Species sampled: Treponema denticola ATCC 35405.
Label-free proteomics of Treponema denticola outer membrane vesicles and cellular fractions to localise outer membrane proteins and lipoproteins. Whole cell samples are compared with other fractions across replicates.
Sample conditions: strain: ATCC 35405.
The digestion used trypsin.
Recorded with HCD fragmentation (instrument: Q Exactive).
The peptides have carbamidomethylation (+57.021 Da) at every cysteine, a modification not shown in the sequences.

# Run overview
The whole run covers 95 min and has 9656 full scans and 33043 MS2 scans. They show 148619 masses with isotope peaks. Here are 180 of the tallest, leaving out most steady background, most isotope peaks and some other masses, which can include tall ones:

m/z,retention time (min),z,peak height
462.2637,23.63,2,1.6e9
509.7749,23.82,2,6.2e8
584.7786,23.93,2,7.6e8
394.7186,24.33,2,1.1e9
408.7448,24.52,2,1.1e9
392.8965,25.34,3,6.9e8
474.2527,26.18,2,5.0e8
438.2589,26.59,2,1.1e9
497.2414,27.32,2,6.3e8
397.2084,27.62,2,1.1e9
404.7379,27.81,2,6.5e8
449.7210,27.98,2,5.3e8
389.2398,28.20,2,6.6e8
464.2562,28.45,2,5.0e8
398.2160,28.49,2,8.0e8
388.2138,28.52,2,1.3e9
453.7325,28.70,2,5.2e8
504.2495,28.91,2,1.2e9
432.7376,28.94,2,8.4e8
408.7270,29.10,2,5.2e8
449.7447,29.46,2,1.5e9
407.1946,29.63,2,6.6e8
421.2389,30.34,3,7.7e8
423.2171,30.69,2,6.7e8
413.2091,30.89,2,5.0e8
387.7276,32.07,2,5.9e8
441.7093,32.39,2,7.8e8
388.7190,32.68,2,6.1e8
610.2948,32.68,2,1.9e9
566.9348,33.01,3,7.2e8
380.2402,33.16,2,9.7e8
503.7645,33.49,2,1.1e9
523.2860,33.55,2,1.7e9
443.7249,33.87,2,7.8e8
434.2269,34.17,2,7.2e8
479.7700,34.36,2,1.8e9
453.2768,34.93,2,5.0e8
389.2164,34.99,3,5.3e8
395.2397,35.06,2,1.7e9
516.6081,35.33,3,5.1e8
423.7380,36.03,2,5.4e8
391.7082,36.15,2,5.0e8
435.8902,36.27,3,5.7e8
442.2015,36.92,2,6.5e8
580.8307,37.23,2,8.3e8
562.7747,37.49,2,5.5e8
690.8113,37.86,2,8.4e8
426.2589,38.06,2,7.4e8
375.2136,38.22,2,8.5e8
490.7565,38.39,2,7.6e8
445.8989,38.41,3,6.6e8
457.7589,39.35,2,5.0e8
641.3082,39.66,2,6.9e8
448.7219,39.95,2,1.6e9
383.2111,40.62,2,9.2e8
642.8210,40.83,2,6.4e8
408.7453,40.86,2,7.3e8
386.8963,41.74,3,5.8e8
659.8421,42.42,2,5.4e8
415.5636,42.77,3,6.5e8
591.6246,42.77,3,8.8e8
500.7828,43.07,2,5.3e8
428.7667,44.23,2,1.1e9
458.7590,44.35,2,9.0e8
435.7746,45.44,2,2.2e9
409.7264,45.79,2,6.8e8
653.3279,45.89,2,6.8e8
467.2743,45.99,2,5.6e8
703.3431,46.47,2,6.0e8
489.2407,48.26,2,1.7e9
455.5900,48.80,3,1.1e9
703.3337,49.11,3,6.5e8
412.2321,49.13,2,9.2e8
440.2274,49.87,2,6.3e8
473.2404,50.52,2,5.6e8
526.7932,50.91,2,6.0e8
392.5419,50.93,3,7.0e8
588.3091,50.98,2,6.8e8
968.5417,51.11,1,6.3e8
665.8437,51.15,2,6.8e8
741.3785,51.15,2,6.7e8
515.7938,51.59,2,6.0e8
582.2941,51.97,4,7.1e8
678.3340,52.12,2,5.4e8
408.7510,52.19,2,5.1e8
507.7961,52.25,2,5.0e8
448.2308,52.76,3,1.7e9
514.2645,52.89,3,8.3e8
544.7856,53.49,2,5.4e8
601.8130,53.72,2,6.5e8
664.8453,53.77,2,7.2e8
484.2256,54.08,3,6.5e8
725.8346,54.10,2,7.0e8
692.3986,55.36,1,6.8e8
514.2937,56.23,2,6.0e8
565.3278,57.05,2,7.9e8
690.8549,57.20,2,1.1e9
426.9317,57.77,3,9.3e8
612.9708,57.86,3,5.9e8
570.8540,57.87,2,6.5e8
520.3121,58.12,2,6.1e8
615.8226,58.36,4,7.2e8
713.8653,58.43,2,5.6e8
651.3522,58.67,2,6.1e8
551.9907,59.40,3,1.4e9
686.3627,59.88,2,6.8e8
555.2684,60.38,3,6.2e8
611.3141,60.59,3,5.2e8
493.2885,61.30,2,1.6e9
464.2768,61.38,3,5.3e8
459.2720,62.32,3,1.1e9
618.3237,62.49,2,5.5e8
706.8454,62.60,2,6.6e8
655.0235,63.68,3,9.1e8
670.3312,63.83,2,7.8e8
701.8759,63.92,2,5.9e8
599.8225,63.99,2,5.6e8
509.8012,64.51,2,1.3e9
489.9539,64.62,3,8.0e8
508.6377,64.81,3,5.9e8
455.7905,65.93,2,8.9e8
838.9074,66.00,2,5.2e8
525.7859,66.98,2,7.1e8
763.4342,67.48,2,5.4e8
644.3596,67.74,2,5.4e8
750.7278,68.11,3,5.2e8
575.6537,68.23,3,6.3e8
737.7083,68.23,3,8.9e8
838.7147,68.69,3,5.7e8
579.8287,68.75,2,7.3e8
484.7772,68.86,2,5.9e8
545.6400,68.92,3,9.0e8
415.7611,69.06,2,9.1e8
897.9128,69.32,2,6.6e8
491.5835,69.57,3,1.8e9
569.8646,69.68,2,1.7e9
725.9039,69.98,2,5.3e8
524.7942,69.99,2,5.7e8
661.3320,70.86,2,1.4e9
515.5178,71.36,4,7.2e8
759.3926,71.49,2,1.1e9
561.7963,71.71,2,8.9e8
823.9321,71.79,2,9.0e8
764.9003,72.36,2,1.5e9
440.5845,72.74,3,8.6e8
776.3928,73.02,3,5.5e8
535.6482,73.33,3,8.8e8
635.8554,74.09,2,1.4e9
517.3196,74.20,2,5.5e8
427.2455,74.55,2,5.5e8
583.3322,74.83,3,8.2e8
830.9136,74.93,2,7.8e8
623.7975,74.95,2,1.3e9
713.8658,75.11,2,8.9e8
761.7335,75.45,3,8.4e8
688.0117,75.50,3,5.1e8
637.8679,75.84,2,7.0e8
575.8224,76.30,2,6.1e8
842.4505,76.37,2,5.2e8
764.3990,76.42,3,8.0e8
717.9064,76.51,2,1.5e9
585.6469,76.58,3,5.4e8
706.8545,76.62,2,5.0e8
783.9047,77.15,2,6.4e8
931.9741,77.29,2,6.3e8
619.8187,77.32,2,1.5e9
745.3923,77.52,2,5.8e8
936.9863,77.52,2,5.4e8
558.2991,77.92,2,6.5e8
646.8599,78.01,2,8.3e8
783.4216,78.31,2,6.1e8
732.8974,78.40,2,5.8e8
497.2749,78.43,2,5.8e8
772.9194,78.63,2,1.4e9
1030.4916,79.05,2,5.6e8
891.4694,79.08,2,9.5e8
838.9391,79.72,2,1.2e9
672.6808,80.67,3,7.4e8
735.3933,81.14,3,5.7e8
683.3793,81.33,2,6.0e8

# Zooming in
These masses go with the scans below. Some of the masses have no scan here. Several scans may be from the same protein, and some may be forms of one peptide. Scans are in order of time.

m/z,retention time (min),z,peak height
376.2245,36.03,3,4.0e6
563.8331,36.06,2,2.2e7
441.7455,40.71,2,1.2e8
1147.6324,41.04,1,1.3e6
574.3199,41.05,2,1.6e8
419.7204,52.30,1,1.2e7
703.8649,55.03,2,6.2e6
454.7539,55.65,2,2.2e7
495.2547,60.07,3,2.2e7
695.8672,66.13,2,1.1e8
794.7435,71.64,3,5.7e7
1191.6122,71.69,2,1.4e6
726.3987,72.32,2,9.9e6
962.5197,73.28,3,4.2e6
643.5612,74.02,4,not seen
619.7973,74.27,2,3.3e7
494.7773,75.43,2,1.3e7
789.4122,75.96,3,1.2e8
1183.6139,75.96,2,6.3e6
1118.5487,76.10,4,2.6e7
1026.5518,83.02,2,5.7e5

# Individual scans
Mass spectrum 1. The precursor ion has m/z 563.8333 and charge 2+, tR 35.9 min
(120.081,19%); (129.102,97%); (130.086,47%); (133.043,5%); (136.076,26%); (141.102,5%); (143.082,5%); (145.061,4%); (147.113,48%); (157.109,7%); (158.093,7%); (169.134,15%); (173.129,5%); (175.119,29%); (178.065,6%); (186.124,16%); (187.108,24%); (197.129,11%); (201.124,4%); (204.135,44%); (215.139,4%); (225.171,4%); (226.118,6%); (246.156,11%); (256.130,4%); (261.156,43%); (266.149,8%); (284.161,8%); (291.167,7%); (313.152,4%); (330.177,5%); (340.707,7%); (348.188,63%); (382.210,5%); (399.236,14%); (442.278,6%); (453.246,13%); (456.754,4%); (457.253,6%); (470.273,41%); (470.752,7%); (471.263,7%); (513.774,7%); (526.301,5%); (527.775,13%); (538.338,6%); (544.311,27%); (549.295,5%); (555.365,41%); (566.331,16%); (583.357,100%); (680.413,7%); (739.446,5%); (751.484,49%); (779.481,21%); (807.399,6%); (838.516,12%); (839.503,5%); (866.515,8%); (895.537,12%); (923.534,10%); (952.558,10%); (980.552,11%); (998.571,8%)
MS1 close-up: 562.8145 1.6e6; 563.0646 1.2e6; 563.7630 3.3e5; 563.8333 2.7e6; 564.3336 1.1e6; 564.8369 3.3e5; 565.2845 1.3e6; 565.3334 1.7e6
ID: RIEAIPVSGGK (very strong)
From: Outer membrane lipoprotein carrier protein LolA (TDE_2607, Q73JG8)
Ion assignments:
129.102: y1-H2O
130.086: y1-NH3
145.061: int. SG
147.113: y1
169.134: int. PV-CO
186.124: y2-H2O
187.108: y2-NH3
197.129: int. PV
204.135: y2
261.156: y3
266.149: int. PVS-H2O
284.161: int. PVS
330.177: y4-H2O
340.707: b6++
348.188: y4
382.210: b3-NH3
399.236: b3
442.278: a4
453.246: b4-NH3
470.273: b4
526.301: y6-H2O
544.311: y6
555.365: a5
566.331: b5-NH3
583.357: b5
680.413: b6
751.484: a7
779.481: b7
838.516: a8
866.515: b8
895.537: a9
923.534: b9
952.558: a10
980.552: b10

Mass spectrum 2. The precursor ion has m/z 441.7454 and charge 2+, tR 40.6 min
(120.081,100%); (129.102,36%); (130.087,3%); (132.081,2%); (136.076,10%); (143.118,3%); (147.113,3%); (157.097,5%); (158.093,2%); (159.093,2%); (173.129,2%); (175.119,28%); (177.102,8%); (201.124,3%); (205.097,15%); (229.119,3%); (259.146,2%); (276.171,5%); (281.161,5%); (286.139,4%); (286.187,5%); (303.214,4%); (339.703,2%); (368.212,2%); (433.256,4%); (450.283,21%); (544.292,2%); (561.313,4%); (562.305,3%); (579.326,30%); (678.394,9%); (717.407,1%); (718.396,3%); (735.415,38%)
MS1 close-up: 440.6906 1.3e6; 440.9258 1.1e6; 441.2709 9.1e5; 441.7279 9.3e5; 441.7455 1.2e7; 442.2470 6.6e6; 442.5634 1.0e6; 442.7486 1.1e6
ID: FGVEFKR (very strong)
From: Thioredoxin reductase (trxB, Q73PQ4)
Ion assignments:
120.081: F immonium
129.102: int. GV-CO
157.097: int. GV
158.093: y1-NH3
175.119: y1
177.102: a2
201.124: int. VE-CO
205.097: b2
229.119: int. VE
276.171: a3
281.161: y4-H2O++
286.139: int. GVE
286.187: y2-NH3
303.214: y2
339.703: y5++
368.212: y6++
433.256: y3-NH3
450.283: y3
561.313: y4-H2O
562.305: y4-NH3
579.326: y4
678.394: y5
717.407: y6-H2O
718.396: y6-NH3
735.415: y6

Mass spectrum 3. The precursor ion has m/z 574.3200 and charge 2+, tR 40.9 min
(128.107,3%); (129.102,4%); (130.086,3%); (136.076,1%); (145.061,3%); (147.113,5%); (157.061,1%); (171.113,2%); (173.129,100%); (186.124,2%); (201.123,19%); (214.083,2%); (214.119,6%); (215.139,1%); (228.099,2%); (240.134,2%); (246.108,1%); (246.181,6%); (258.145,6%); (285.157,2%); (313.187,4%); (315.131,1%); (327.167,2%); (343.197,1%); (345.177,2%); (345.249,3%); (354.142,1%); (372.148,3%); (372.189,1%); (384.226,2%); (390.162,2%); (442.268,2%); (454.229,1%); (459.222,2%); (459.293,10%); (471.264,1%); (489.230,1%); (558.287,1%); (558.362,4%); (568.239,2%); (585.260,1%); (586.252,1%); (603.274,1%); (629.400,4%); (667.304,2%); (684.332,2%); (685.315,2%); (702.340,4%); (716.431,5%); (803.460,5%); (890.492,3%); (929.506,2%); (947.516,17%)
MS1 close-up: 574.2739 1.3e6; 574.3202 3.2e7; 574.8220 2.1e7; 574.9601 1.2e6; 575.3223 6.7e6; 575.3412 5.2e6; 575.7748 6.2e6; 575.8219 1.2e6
ID: SLGSSSAVNVVK (very strong)
From: Small ribosomal subunit protein uS5 (rpsE, Q73PL5)
Ion assignments:
129.102: y1-H2O
130.086: y1-NH3
145.061: int. GS
147.113: y1
171.113: int. LG
173.129: a2
186.124: int. VN-CO
201.123: b2
214.119: int. VN
228.099: int. SSA-H2O
240.134: b3-H2O
246.108: int. SSA
246.181: y2
258.145: b3
285.157: int. AVN
313.187: int. VNV
327.167: b4-H2O
345.177: b4
345.249: y3
372.189: int. SAVN
384.226: int. AVNV
442.268: y4-NH3
459.293: y4
558.362: y5
629.400: y6
716.431: y7
803.460: y8
890.492: y9
929.506: y10-H2O
947.516: y10

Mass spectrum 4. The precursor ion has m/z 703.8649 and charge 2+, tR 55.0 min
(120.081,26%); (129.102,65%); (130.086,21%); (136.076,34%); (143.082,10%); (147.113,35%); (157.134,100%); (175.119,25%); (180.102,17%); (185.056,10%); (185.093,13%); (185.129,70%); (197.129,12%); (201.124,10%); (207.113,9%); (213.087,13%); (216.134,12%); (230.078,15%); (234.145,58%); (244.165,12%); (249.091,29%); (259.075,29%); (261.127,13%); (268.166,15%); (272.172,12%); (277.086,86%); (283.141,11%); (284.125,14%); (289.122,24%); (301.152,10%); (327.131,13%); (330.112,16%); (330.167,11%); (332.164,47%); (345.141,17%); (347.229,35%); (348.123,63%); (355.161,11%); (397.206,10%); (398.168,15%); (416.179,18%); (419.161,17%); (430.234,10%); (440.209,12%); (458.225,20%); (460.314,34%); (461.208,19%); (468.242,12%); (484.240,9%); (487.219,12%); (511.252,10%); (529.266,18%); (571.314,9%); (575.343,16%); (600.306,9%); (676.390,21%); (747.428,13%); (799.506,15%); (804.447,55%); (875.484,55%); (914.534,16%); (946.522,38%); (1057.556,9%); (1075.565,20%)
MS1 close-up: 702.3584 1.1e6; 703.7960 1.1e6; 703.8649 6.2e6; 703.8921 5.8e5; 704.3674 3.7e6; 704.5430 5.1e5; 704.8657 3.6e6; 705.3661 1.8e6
ID: AIM[+15.9949]EAAGATDLLSK (very strong)
From: Small ribosomal subunit protein uS5 (rpsE, Q73PL5)
Ion assignments:
129.102: y1-H2O
130.086: y1-NH3
143.082: int. AA
147.113: y1
157.134: a2
185.129: b2
201.124: int. LS
216.134: y2-H2O
234.145: y2
249.091: int. M[+15.9949]E-CO
259.075: int. M[+15.9949]E-H2O
261.127: int. IM[+15.9949]
268.166: b3-CH4SO
277.086: int. M[+15.9949]E
301.152: int. AGAT
330.112: int. M[+15.9949]EA-H2O
330.167: int. TDL
332.164: b3
345.141: int. GATD
347.229: y3
348.123: int. M[+15.9949]EA
397.206: b4-CH4SO
419.161: int. M[+15.9949]EAA
460.314: y4
461.208: b4
575.343: y5
676.390: y6
747.428: y7
804.447: y8
875.484: y9
946.522: y10
1057.556: y11-H2O
1075.565: y11

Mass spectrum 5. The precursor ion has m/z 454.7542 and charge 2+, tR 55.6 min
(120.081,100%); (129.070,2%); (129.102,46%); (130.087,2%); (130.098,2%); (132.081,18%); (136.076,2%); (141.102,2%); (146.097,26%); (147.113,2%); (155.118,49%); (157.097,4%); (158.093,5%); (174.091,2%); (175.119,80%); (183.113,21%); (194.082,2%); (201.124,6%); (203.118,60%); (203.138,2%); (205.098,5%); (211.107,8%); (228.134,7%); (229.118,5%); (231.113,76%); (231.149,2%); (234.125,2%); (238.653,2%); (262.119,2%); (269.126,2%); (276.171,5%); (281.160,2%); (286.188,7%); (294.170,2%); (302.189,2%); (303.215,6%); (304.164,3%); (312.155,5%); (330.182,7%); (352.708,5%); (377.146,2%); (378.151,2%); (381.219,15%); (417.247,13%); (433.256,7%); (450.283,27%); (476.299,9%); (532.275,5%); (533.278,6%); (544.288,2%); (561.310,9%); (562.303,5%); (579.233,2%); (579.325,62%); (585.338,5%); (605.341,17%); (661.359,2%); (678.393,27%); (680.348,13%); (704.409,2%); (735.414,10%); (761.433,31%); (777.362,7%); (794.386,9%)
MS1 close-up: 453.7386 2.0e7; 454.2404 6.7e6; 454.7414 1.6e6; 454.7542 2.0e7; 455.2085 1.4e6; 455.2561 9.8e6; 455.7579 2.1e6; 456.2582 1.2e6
Relative to scan 2, this peptide measures about 26.02 Da heavier. Shared peaks include that scan's y1, y2, y3, y4, y5 and y6. Moved by the same mass: scan 2's b2 to 231.113.
ID: [+26.0157]-FGVEFKR (weak)
From: Thioredoxin reductase (trxB, Q73PQ4), if the peptide is right
Ion assignments:
120.081: F immonium
129.102: int. GV-CO
146.097: a1
157.097: int. GV
158.093: y1-NH3
174.091: b1
175.119: y1
201.124: int. VE-CO
203.118: a2
211.107: int. VE-H2O
229.118: int. VE
231.113: b2
276.171: int. FK
281.160: y4-H2O++
286.188: y2-NH3
302.189: a3
303.215: y2
330.182: b3
433.256: y3-NH3
450.283: y3
561.310: y4-H2O
562.303: y4-NH3
579.325: y4
678.393: y5
735.414: y6

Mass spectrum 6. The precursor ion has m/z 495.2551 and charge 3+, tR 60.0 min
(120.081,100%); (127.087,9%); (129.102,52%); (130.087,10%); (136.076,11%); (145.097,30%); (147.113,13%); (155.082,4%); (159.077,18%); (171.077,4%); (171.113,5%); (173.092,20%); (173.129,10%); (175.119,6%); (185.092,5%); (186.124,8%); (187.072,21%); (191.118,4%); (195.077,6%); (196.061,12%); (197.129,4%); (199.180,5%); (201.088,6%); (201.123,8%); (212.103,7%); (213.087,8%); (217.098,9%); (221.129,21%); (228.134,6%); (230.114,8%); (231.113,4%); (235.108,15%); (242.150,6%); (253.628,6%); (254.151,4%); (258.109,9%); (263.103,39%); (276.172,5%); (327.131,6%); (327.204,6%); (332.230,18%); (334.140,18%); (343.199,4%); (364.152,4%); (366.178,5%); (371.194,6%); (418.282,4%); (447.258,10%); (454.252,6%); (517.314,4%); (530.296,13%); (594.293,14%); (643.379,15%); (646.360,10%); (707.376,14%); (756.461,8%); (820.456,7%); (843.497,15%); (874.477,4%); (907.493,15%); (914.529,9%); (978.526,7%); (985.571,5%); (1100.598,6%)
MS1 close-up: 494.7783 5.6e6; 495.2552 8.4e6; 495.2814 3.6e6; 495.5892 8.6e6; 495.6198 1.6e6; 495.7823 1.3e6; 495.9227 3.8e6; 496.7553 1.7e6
ID: ATFDAASLLM[+15.9949]DGKK (very strong)
From: Small ribosomal subunit protein uS5 (rpsE, Q73PL5)
Ion assignments:
120.081: F immonium
129.102: y1-H2O
130.087: y1-NH3
145.097: a2
147.113: y1
155.082: b2-H2O
173.092: b2
212.103: int. AAS-H2O
230.114: int. AAS
258.109: int. DAA
332.230: y3
334.140: int. FDA
343.199: int. AASL
364.152: int. TFD
447.258: y4
454.252: y8++
530.296: y5-CH4SO
594.293: y5
643.379: y6-CH4SO
707.376: y6
756.461: y7-CH4SO
820.456: y7
843.497: y8-CH4SO
907.493: y8
914.529: y9-CH4SO
978.526: y9
985.571: y10-CH4SO
1100.598: y11-CH4SO

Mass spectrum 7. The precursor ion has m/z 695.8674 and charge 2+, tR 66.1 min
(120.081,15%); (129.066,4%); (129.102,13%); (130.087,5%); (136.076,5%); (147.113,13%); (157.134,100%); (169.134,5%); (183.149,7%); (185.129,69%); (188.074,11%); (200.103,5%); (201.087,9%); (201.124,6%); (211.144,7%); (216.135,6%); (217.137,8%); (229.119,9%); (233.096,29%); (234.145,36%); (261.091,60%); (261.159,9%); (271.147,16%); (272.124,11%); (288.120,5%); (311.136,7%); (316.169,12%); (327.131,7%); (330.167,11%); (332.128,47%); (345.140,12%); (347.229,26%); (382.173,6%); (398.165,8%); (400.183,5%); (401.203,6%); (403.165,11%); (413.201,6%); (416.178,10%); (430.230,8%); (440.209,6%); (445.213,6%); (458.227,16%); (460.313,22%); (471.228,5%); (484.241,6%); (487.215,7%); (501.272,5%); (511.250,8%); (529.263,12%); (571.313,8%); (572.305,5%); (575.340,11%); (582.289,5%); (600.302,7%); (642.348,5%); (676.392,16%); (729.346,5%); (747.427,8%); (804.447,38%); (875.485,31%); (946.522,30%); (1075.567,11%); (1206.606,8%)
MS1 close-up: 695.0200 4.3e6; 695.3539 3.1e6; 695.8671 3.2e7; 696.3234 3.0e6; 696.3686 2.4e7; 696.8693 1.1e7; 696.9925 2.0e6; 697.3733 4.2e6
Relative to scan 4, the neutral mass is about 16.00 Da lighter. The peaks in common include that scan's y4, y5, y6, y7, y8, y9, y10 and y11. Moved by the same mass: scan 4's b3 to 316.169, b4 to 445.213.
ID: AIMEAAGATDLLSK (very strong)
From: Small ribosomal subunit protein uS5 (rpsE, Q73PL5)
Ion assignments:
129.066: int. AG
129.102: y1-H2O
130.087: y1-NH3
147.113: y1
157.134: a2
185.129: b2
200.103: int. AAG
201.087: int. EA
201.124: int. LS
216.135: y2-H2O
229.119: int. DL
233.096: int. ME-CO
234.145: y2
261.091: int. ME
272.124: int. EAA
288.120: int. ATD
316.169: b3
330.167: int. TDL
332.128: int. MEA
345.140: int. GATD
347.229: y3
401.203: int. ATDL
403.165: int. MEAA
445.213: b4
460.313: y4
575.340: y5
676.392: y6
747.427: y7
804.447: y8
875.485: y9
946.522: y10
1075.567: y11
1206.606: y12

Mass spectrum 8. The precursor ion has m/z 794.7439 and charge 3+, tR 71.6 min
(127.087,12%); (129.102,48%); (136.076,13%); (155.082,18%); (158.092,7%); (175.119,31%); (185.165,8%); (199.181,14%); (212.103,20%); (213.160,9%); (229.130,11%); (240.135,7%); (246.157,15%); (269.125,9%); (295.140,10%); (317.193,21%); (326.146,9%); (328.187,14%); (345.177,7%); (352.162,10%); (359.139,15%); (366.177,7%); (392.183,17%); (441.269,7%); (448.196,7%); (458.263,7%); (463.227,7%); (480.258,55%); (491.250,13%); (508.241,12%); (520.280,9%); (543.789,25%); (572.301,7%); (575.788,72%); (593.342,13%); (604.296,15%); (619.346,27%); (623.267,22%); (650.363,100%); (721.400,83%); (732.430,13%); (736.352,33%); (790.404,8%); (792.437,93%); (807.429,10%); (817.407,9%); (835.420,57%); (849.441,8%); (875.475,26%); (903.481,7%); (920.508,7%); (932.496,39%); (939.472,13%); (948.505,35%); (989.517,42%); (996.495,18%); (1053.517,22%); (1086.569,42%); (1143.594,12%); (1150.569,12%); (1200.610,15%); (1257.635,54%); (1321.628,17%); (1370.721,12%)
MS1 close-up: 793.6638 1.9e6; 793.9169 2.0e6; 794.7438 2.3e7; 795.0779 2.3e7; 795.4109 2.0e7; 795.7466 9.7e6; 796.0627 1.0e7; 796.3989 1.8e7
ID: SEKYDLVIIGGGPGGM[+15.9949]AAGIYAAR (very strong)
From: Thioredoxin reductase (trxB, Q73PQ4)
Ion assignments:
127.087: int. GP-CO
136.076: Y immonium
155.082: int. GP
158.092: y1-NH3
175.119: y1
185.165: int. LV-CO
212.103: int. GGP
213.160: int. LV
229.130: y2-NH3
246.157: y2
269.125: int. GGGP
317.193: y3
328.187: int. DLV
345.177: b3
359.139: int. PGGM[+15.9949]
392.183: int. YDL
441.269: int. DLVI
463.227: y4-NH3
480.258: y4
491.250: int. YDLV
508.241: b4
520.280: int. KYDL
543.789: y12-CH4SO++
572.301: y13-CH4SO++
575.788: y12++
593.342: y5
604.296: y13++
623.267: b5
650.363: y6
721.400: y7
736.352: b6
792.437: y8
807.429: a7
817.407: b7-H2O
835.420: b7
875.475: y9-CH4SO
920.508: a8
932.496: y10-CH4SO
939.472: y9
948.505: b8
989.517: y11-CH4SO
996.495: y10
1053.517: y11
1086.569: y12-CH4SO
1143.594: y13-CH4SO
1150.569: y12
1200.610: y14-CH4SO
1257.635: y15-CH4SO
1321.628: y15
1370.721: y16-CH4SO

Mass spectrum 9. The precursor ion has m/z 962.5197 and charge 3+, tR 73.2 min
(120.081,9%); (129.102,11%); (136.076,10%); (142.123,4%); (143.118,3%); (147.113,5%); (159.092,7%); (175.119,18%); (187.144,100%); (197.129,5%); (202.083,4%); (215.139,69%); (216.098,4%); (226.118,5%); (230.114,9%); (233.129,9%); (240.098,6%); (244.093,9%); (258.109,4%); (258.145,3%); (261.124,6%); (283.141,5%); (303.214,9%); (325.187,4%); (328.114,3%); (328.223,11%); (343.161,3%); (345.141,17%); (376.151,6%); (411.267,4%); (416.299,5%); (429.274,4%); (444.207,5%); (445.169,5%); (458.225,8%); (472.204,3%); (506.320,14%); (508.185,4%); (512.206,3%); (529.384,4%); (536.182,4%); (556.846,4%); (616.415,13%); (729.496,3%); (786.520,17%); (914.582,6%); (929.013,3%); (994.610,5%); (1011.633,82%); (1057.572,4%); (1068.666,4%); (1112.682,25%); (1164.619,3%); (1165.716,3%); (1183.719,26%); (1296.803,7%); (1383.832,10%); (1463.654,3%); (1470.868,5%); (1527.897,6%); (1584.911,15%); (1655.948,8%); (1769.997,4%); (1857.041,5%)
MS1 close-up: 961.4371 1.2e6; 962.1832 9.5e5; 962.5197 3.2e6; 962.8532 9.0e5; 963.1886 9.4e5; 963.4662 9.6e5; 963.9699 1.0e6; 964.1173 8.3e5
ID: TILTQDVEQSNAGGSSLATPQGLSLIKR with an M+1 precursor (very strong)
From: Outer membrane lipoprotein carrier protein LolA (TDE_2607, Q73JG8)
Ion assignments:
175.119: y1
187.144: a2
197.129: b2-H2O
202.083: int. SN
215.139: b2
216.098: int. QS
226.118: int. PQ
230.114: int. TQ
240.098: int. EQ-H2O
244.093: int. QD
258.109: int. EQ
258.145: int. GLS
283.141: int. PQG
303.214: y2
328.223: b3
343.161: int. QDV
345.141: int. TQD
416.299: y3
429.274: b4
444.207: int. TQDV
458.225: int. LTQD
472.204: int. QDVE
506.320: y9++
529.384: y4
556.846: y10++
616.415: y5
729.496: y6
786.520: y7
914.582: y8
929.013: y19++
994.610: y9-NH3
1011.633: y9
1057.572: y21++
1112.682: y10
1164.619: y23++
1165.716: y11-H2O
1183.719: y11
1296.803: y12
1383.832: y13
1470.868: y14
1527.897: y15
1584.911: y16
1655.948: y17
1769.997: y18

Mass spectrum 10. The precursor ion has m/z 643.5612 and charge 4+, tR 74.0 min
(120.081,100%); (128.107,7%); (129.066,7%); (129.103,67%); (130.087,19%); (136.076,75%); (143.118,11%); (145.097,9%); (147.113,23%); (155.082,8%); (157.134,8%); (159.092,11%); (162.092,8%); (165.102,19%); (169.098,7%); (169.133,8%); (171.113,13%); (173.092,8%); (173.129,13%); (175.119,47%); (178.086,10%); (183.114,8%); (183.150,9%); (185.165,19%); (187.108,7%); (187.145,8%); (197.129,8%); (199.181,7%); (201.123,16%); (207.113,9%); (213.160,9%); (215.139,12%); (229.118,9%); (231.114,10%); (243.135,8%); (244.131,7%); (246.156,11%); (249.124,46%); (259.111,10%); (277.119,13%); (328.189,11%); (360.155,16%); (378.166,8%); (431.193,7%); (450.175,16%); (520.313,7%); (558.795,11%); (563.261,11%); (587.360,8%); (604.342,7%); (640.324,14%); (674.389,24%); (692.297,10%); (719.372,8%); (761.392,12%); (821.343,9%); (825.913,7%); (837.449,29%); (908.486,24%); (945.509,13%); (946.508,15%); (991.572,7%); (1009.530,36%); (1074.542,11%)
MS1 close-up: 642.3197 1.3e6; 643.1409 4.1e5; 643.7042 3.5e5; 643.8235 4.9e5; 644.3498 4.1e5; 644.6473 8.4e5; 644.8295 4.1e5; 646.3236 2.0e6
ID: RGSTIVYTTHYLEEVEELCDR with an M+1 precursor (strong)
From: ABC transporter, ATP-binding protein (TDE_0694, Q73PV2)
Ion assignments:
136.076: Y immonium
175.119: y1
450.175: y3
558.795: b10++
563.261: y4
640.324: b11++
692.297: y5
761.392: b13++
821.343: y6
825.913: b14++

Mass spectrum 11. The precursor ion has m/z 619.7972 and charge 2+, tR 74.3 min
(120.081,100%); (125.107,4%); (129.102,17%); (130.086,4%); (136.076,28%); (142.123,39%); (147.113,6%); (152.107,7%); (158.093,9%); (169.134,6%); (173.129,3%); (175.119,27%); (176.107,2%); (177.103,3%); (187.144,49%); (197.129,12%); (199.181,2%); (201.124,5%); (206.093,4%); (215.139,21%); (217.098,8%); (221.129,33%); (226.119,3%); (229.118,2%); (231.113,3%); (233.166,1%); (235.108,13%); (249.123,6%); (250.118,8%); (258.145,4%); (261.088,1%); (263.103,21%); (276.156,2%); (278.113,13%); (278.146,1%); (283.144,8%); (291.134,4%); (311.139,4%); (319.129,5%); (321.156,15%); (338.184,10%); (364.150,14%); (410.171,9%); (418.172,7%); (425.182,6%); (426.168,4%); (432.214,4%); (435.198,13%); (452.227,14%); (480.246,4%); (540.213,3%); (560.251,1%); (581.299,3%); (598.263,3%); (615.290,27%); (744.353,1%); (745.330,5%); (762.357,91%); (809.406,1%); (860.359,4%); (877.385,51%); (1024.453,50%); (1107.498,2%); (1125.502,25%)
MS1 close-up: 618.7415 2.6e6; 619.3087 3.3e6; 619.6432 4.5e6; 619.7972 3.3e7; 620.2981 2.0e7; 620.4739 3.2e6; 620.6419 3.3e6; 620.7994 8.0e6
ID: ITFDFYNYR (very strong)
From: Outer membrane lipoprotein carrier protein LolA (TDE_2607, Q73JG8)
Ion assignments:
120.081: F immonium
136.076: Y immonium
158.093: y1-NH3
175.119: y1
187.144: a2
197.129: b2-H2O
215.139: b2
221.129: int. TF-CO
231.113: int. TF-H2O
235.108: int. FD-CO
249.123: int. TF
250.118: int. YN-CO
263.103: int. FD
278.113: int. YN
283.144: int. FY-CO
311.139: int. FY
321.156: y2-NH3
338.184: y2
364.150: int. TFD
410.171: int. FDF
425.182: int. FYN
426.168: int. DFY
435.198: y3-NH3
452.227: y3
540.213: int. DFYN
598.263: y4-NH3
615.290: y4
745.330: y5-NH3
762.357: y5
860.359: y6-NH3
877.385: y6
1024.453: y7
1107.498: y8-H2O
1125.502: y8

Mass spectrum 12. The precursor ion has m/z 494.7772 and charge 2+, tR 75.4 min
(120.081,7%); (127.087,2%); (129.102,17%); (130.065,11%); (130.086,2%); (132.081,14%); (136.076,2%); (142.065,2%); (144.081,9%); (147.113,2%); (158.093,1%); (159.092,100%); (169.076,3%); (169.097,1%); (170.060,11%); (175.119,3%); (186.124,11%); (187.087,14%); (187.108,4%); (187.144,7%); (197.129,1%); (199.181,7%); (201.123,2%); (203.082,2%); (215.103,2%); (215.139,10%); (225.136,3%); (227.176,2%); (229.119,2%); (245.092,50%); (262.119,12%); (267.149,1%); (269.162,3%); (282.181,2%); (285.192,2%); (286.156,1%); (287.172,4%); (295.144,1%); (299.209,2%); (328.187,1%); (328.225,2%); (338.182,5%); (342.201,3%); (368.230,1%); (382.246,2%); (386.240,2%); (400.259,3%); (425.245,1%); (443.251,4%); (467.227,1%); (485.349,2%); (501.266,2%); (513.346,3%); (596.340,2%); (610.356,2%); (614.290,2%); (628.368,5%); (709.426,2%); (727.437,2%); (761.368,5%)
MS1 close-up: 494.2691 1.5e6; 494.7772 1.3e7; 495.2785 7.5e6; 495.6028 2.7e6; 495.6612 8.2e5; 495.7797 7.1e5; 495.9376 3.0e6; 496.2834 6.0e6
ID: GKTLLDVWG (very strong)
From: Small ribosomal subunit protein uS5 (rpsE, Q73PL5)
Ion assignments:
159.092: W immonium
169.097: b2-NH3
186.124: b2
262.119: y2
269.162: b3-H2O
287.172: b3
328.187: int. LDV
328.225: int. TLL
342.201: int. LLD
382.246: b4-H2O
400.259: b4
443.251: int. TLLD
485.349: a5
513.346: b5
610.356: b6-H2O
628.368: b6
709.426: b7-H2O
727.437: b7

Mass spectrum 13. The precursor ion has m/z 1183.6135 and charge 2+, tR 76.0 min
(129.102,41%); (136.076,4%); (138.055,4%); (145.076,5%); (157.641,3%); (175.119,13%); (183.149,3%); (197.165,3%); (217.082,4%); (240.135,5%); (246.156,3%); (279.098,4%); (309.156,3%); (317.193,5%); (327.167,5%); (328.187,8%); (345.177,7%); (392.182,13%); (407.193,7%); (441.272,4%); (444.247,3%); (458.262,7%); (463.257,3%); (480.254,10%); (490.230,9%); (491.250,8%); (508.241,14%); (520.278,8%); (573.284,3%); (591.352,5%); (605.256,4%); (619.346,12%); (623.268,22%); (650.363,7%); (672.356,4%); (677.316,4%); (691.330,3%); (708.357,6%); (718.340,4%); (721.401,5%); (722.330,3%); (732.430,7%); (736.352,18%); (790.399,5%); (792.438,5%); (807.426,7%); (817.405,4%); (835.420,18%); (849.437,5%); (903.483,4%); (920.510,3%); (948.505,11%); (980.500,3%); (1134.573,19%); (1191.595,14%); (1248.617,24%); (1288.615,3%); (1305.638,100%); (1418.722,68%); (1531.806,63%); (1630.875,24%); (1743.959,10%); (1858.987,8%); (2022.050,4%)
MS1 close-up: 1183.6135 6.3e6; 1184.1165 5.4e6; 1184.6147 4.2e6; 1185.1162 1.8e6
Compared with scan 8, the neutral mass is about 16.00 Da lighter. The peaks in common include scan 8's b8, y1, y2, y3, y4, y6, y7 and y8. Shifted by that mass: scan 8's y10 to 980.500, y12 to 1134.573, y15 to 1305.638.
ID: SEKYDLVIIGGGPGGMAAGIYAAR (very strong)
From: Thioredoxin reductase (trxB, Q73PQ4)
Ion assignments:
136.076: Y immonium
175.119: y1
217.082: b2
246.156: y2
279.098: int. YD
317.193: y3
327.167: b3-H2O
328.187: int. DLV
345.177: b3
392.182: int. YDL
407.193: int. KYD
441.272: int. DLVI
480.254: y4
490.230: b4-H2O
491.250: int. YDLV
508.241: b4
520.278: int. KYDL
605.256: b5-H2O
623.268: b5
650.363: y6
708.357: a6
718.340: b6-H2O
721.401: y7
736.352: b6
792.438: y8
807.426: y18-NH3++
817.405: b7-H2O
835.420: b7
920.510: a8
948.505: b8
980.500: y10
1134.573: y12
1191.595: y13
1248.617: y14
1288.615: y15-NH3
1305.638: y15
1418.722: y16
1531.806: y17
1630.875: y18
1743.959: y19
1858.987: y20
2022.050: y21

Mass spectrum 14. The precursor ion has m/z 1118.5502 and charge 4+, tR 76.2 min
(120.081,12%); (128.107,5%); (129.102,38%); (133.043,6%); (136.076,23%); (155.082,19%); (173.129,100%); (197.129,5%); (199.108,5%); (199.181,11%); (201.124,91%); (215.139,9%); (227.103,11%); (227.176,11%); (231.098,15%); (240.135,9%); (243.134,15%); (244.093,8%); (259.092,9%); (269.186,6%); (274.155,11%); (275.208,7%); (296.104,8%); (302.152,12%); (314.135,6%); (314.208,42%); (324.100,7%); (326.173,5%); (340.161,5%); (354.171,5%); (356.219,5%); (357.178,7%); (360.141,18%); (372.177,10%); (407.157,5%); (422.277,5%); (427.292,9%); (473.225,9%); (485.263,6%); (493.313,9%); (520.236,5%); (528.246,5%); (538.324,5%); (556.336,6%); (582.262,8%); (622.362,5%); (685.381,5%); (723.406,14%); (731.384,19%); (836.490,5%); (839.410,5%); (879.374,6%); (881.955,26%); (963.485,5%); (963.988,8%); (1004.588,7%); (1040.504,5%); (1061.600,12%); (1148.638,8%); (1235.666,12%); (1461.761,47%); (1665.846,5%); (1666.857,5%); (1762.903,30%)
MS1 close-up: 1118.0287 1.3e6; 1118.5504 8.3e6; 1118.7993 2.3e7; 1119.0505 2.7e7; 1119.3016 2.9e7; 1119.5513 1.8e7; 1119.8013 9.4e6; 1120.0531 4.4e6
ID: TVILEEKPNQGGQCYITEEIENYPGFPESSGPALTEAFKK (strong)
From: Thioredoxin reductase (trxB, Q73PQ4)
Ion assignments:
120.081: F immonium
129.102: y1-H2O
133.043: C(cam) immonium
136.076: Y immonium
155.082: int. PG
173.129: a2
197.129: int. IT-H2O
199.108: int. PE-CO
199.181: int. IL-CO
201.124: b2
215.139: int. IT
227.103: int. PE
227.176: int. IL
231.098: int. TE
243.134: int. LE
244.093: int. EN
259.092: int. EE
275.208: y2
302.152: int. PGF
314.135: int. PES
314.208: b3
324.100: int. CY
340.161: int. PNQ
356.219: int. ILE
357.178: int. IEN
360.141: int. TEE
372.177: int. LEE
407.157: int. ENY
422.277: y3
427.292: b4
473.225: int. ITEE
485.263: int. ILEE
493.313: y4
528.246: int. PGFPE
538.324: b5-H2O
556.336: b5
582.262: int. PNQGGQ
622.362: y5
685.381: b6
723.406: y6
731.384: y14++
836.490: y7
881.955: y17++
963.485: y18++
963.988: y18++ M+1
1004.588: y9
1061.600: y10
1148.638: y11
1235.666: y12
1461.761: y14
1665.846: y16
1666.857: y16 M+1
1762.903: y17

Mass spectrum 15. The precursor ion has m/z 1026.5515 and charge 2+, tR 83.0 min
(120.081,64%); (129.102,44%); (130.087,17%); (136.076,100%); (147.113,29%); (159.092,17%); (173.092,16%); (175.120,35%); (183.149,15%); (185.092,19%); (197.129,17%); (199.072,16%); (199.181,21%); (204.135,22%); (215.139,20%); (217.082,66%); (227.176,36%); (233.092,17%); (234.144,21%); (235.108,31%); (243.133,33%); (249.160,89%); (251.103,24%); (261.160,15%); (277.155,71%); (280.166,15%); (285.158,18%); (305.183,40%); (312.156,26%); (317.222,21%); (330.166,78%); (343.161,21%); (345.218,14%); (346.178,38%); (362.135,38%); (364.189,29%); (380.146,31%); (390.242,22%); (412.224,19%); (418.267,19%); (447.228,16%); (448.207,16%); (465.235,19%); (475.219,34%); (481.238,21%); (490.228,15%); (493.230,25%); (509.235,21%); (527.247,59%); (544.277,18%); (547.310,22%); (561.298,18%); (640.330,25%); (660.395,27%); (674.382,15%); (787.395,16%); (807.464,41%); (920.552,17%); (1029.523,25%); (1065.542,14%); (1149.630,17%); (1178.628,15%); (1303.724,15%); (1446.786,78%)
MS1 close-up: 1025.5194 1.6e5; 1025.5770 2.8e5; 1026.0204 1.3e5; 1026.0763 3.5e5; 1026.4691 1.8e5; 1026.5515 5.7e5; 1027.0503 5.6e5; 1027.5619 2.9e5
ID: LYSELPSLNDIFLELTGK (very strong)
From: ABC transporter, ATP-binding protein (TDE_0694, Q73PV2)
Ion assignments:
120.081: F immonium
129.102: y1-H2O
130.087: y1-NH3
136.076: Y immonium
147.113: y1
185.092: int. PS
197.129: int. LT-H2O
199.072: int. SE-H2O
204.135: y2
215.139: int. LT
217.082: int. SE
233.092: int. YS-H2O
243.133: int. EL
249.160: a2
251.103: int. YS
261.160: int. IF
277.155: b2
305.183: y3
312.156: int. SEL-H2O
330.166: int. SEL
343.161: int. LND
346.178: b3-H2O
362.135: int. YSE-H2O
364.189: b3
380.146: int. YSE
418.267: y4
465.235: a4
475.219: b4-H2O
490.228: int. NDIF
493.230: b4
527.247: int. PSLND
547.310: y5
640.330: int. PSLNDI
660.395: y6
807.464: y7
920.552: y8
1446.786: y13

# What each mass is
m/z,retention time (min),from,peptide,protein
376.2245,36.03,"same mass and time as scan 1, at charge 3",RIEAIPVSGGK,Outer membrane lipoprotein carrier protein LolA (Q73JG8)
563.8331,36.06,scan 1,RIEAIPVSGGK,Outer membrane lipoprotein carrier protein LolA (Q73JG8)
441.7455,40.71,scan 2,FGVEFKR,trxB
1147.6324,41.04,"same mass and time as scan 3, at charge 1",SLGSSSAVNVVK,rpsE
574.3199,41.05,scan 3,SLGSSSAVNVVK,rpsE
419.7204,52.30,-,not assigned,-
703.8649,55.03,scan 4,AIM[+15.9949]EAAGATDLLSK,rpsE
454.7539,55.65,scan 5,[+26.0157]-FGVEFKR (uncertain),"trxB, if the peptide is right"
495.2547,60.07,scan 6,ATFDAASLLM[+15.9949]DGKK,rpsE
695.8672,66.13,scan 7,AIMEAAGATDLLSK,rpsE
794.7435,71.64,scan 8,SEKYDLVIIGGGPGGM[+15.9949]AAGIYAAR,trxB
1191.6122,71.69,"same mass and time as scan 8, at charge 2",SEKYDLVIIGGGPGGM[+15.9949]AAGIYAAR,trxB
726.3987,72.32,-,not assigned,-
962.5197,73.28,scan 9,TILTQDVEQSNAGGSSLATPQGLSLIKR with an M+1 precursor,Outer membrane lipoprotein carrier protein LolA (Q73JG8)
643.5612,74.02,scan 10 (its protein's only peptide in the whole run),RGSTIVYTTHYLEEVEELCDR with an M+1 precursor,"ABC transporter, ATP-binding protein (Q73PV2) (rests on one peptide)"
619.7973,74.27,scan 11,ITFDFYNYR,Outer membrane lipoprotein carrier protein LolA (Q73JG8)
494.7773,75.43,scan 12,GKTLLDVWG,rpsE
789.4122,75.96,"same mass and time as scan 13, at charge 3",SEKYDLVIIGGGPGGMAAGIYAAR,trxB
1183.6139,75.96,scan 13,SEKYDLVIIGGGPGGMAAGIYAAR,trxB
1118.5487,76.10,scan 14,TVILEEKPNQGGQCYITEEIENYPGFPESSGPALTEAFKK,trxB
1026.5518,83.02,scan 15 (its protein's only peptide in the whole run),LYSELPSLNDIFLELTGK,"ABC transporter, ATP-binding protein (Q73PV2) (rests on one peptide)"

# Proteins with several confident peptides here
- Scans 1, 9 and 11: 3 peptides of Outer membrane lipoprotein carrier protein LolA (TDE_2607, Q73JG8). These scans cover residues 95-122 and 175-194 of its 222 residues.
- Scans 2, 8, 13 and 14: 3 peptides of Thioredoxin reductase (trxB, Q73PQ4). These scans cover residues 2-25, 30-69 and 74-80 of its 317 residues. Scan 5 may belong here too.
- Scans 3, 4, 6, 7 and 12: 4 peptides of Small ribosomal subunit protein uS5 (rpsE, Q73PL5). These scans cover residues 120-159 and 165-173 of its 173 residues.
- Scans 10 and 15: 2 peptides of ABC transporter, ATP-binding protein (TDE_0694, Q73PV2). These scans cover residues 182-202 and 289-306 of its 310 residues.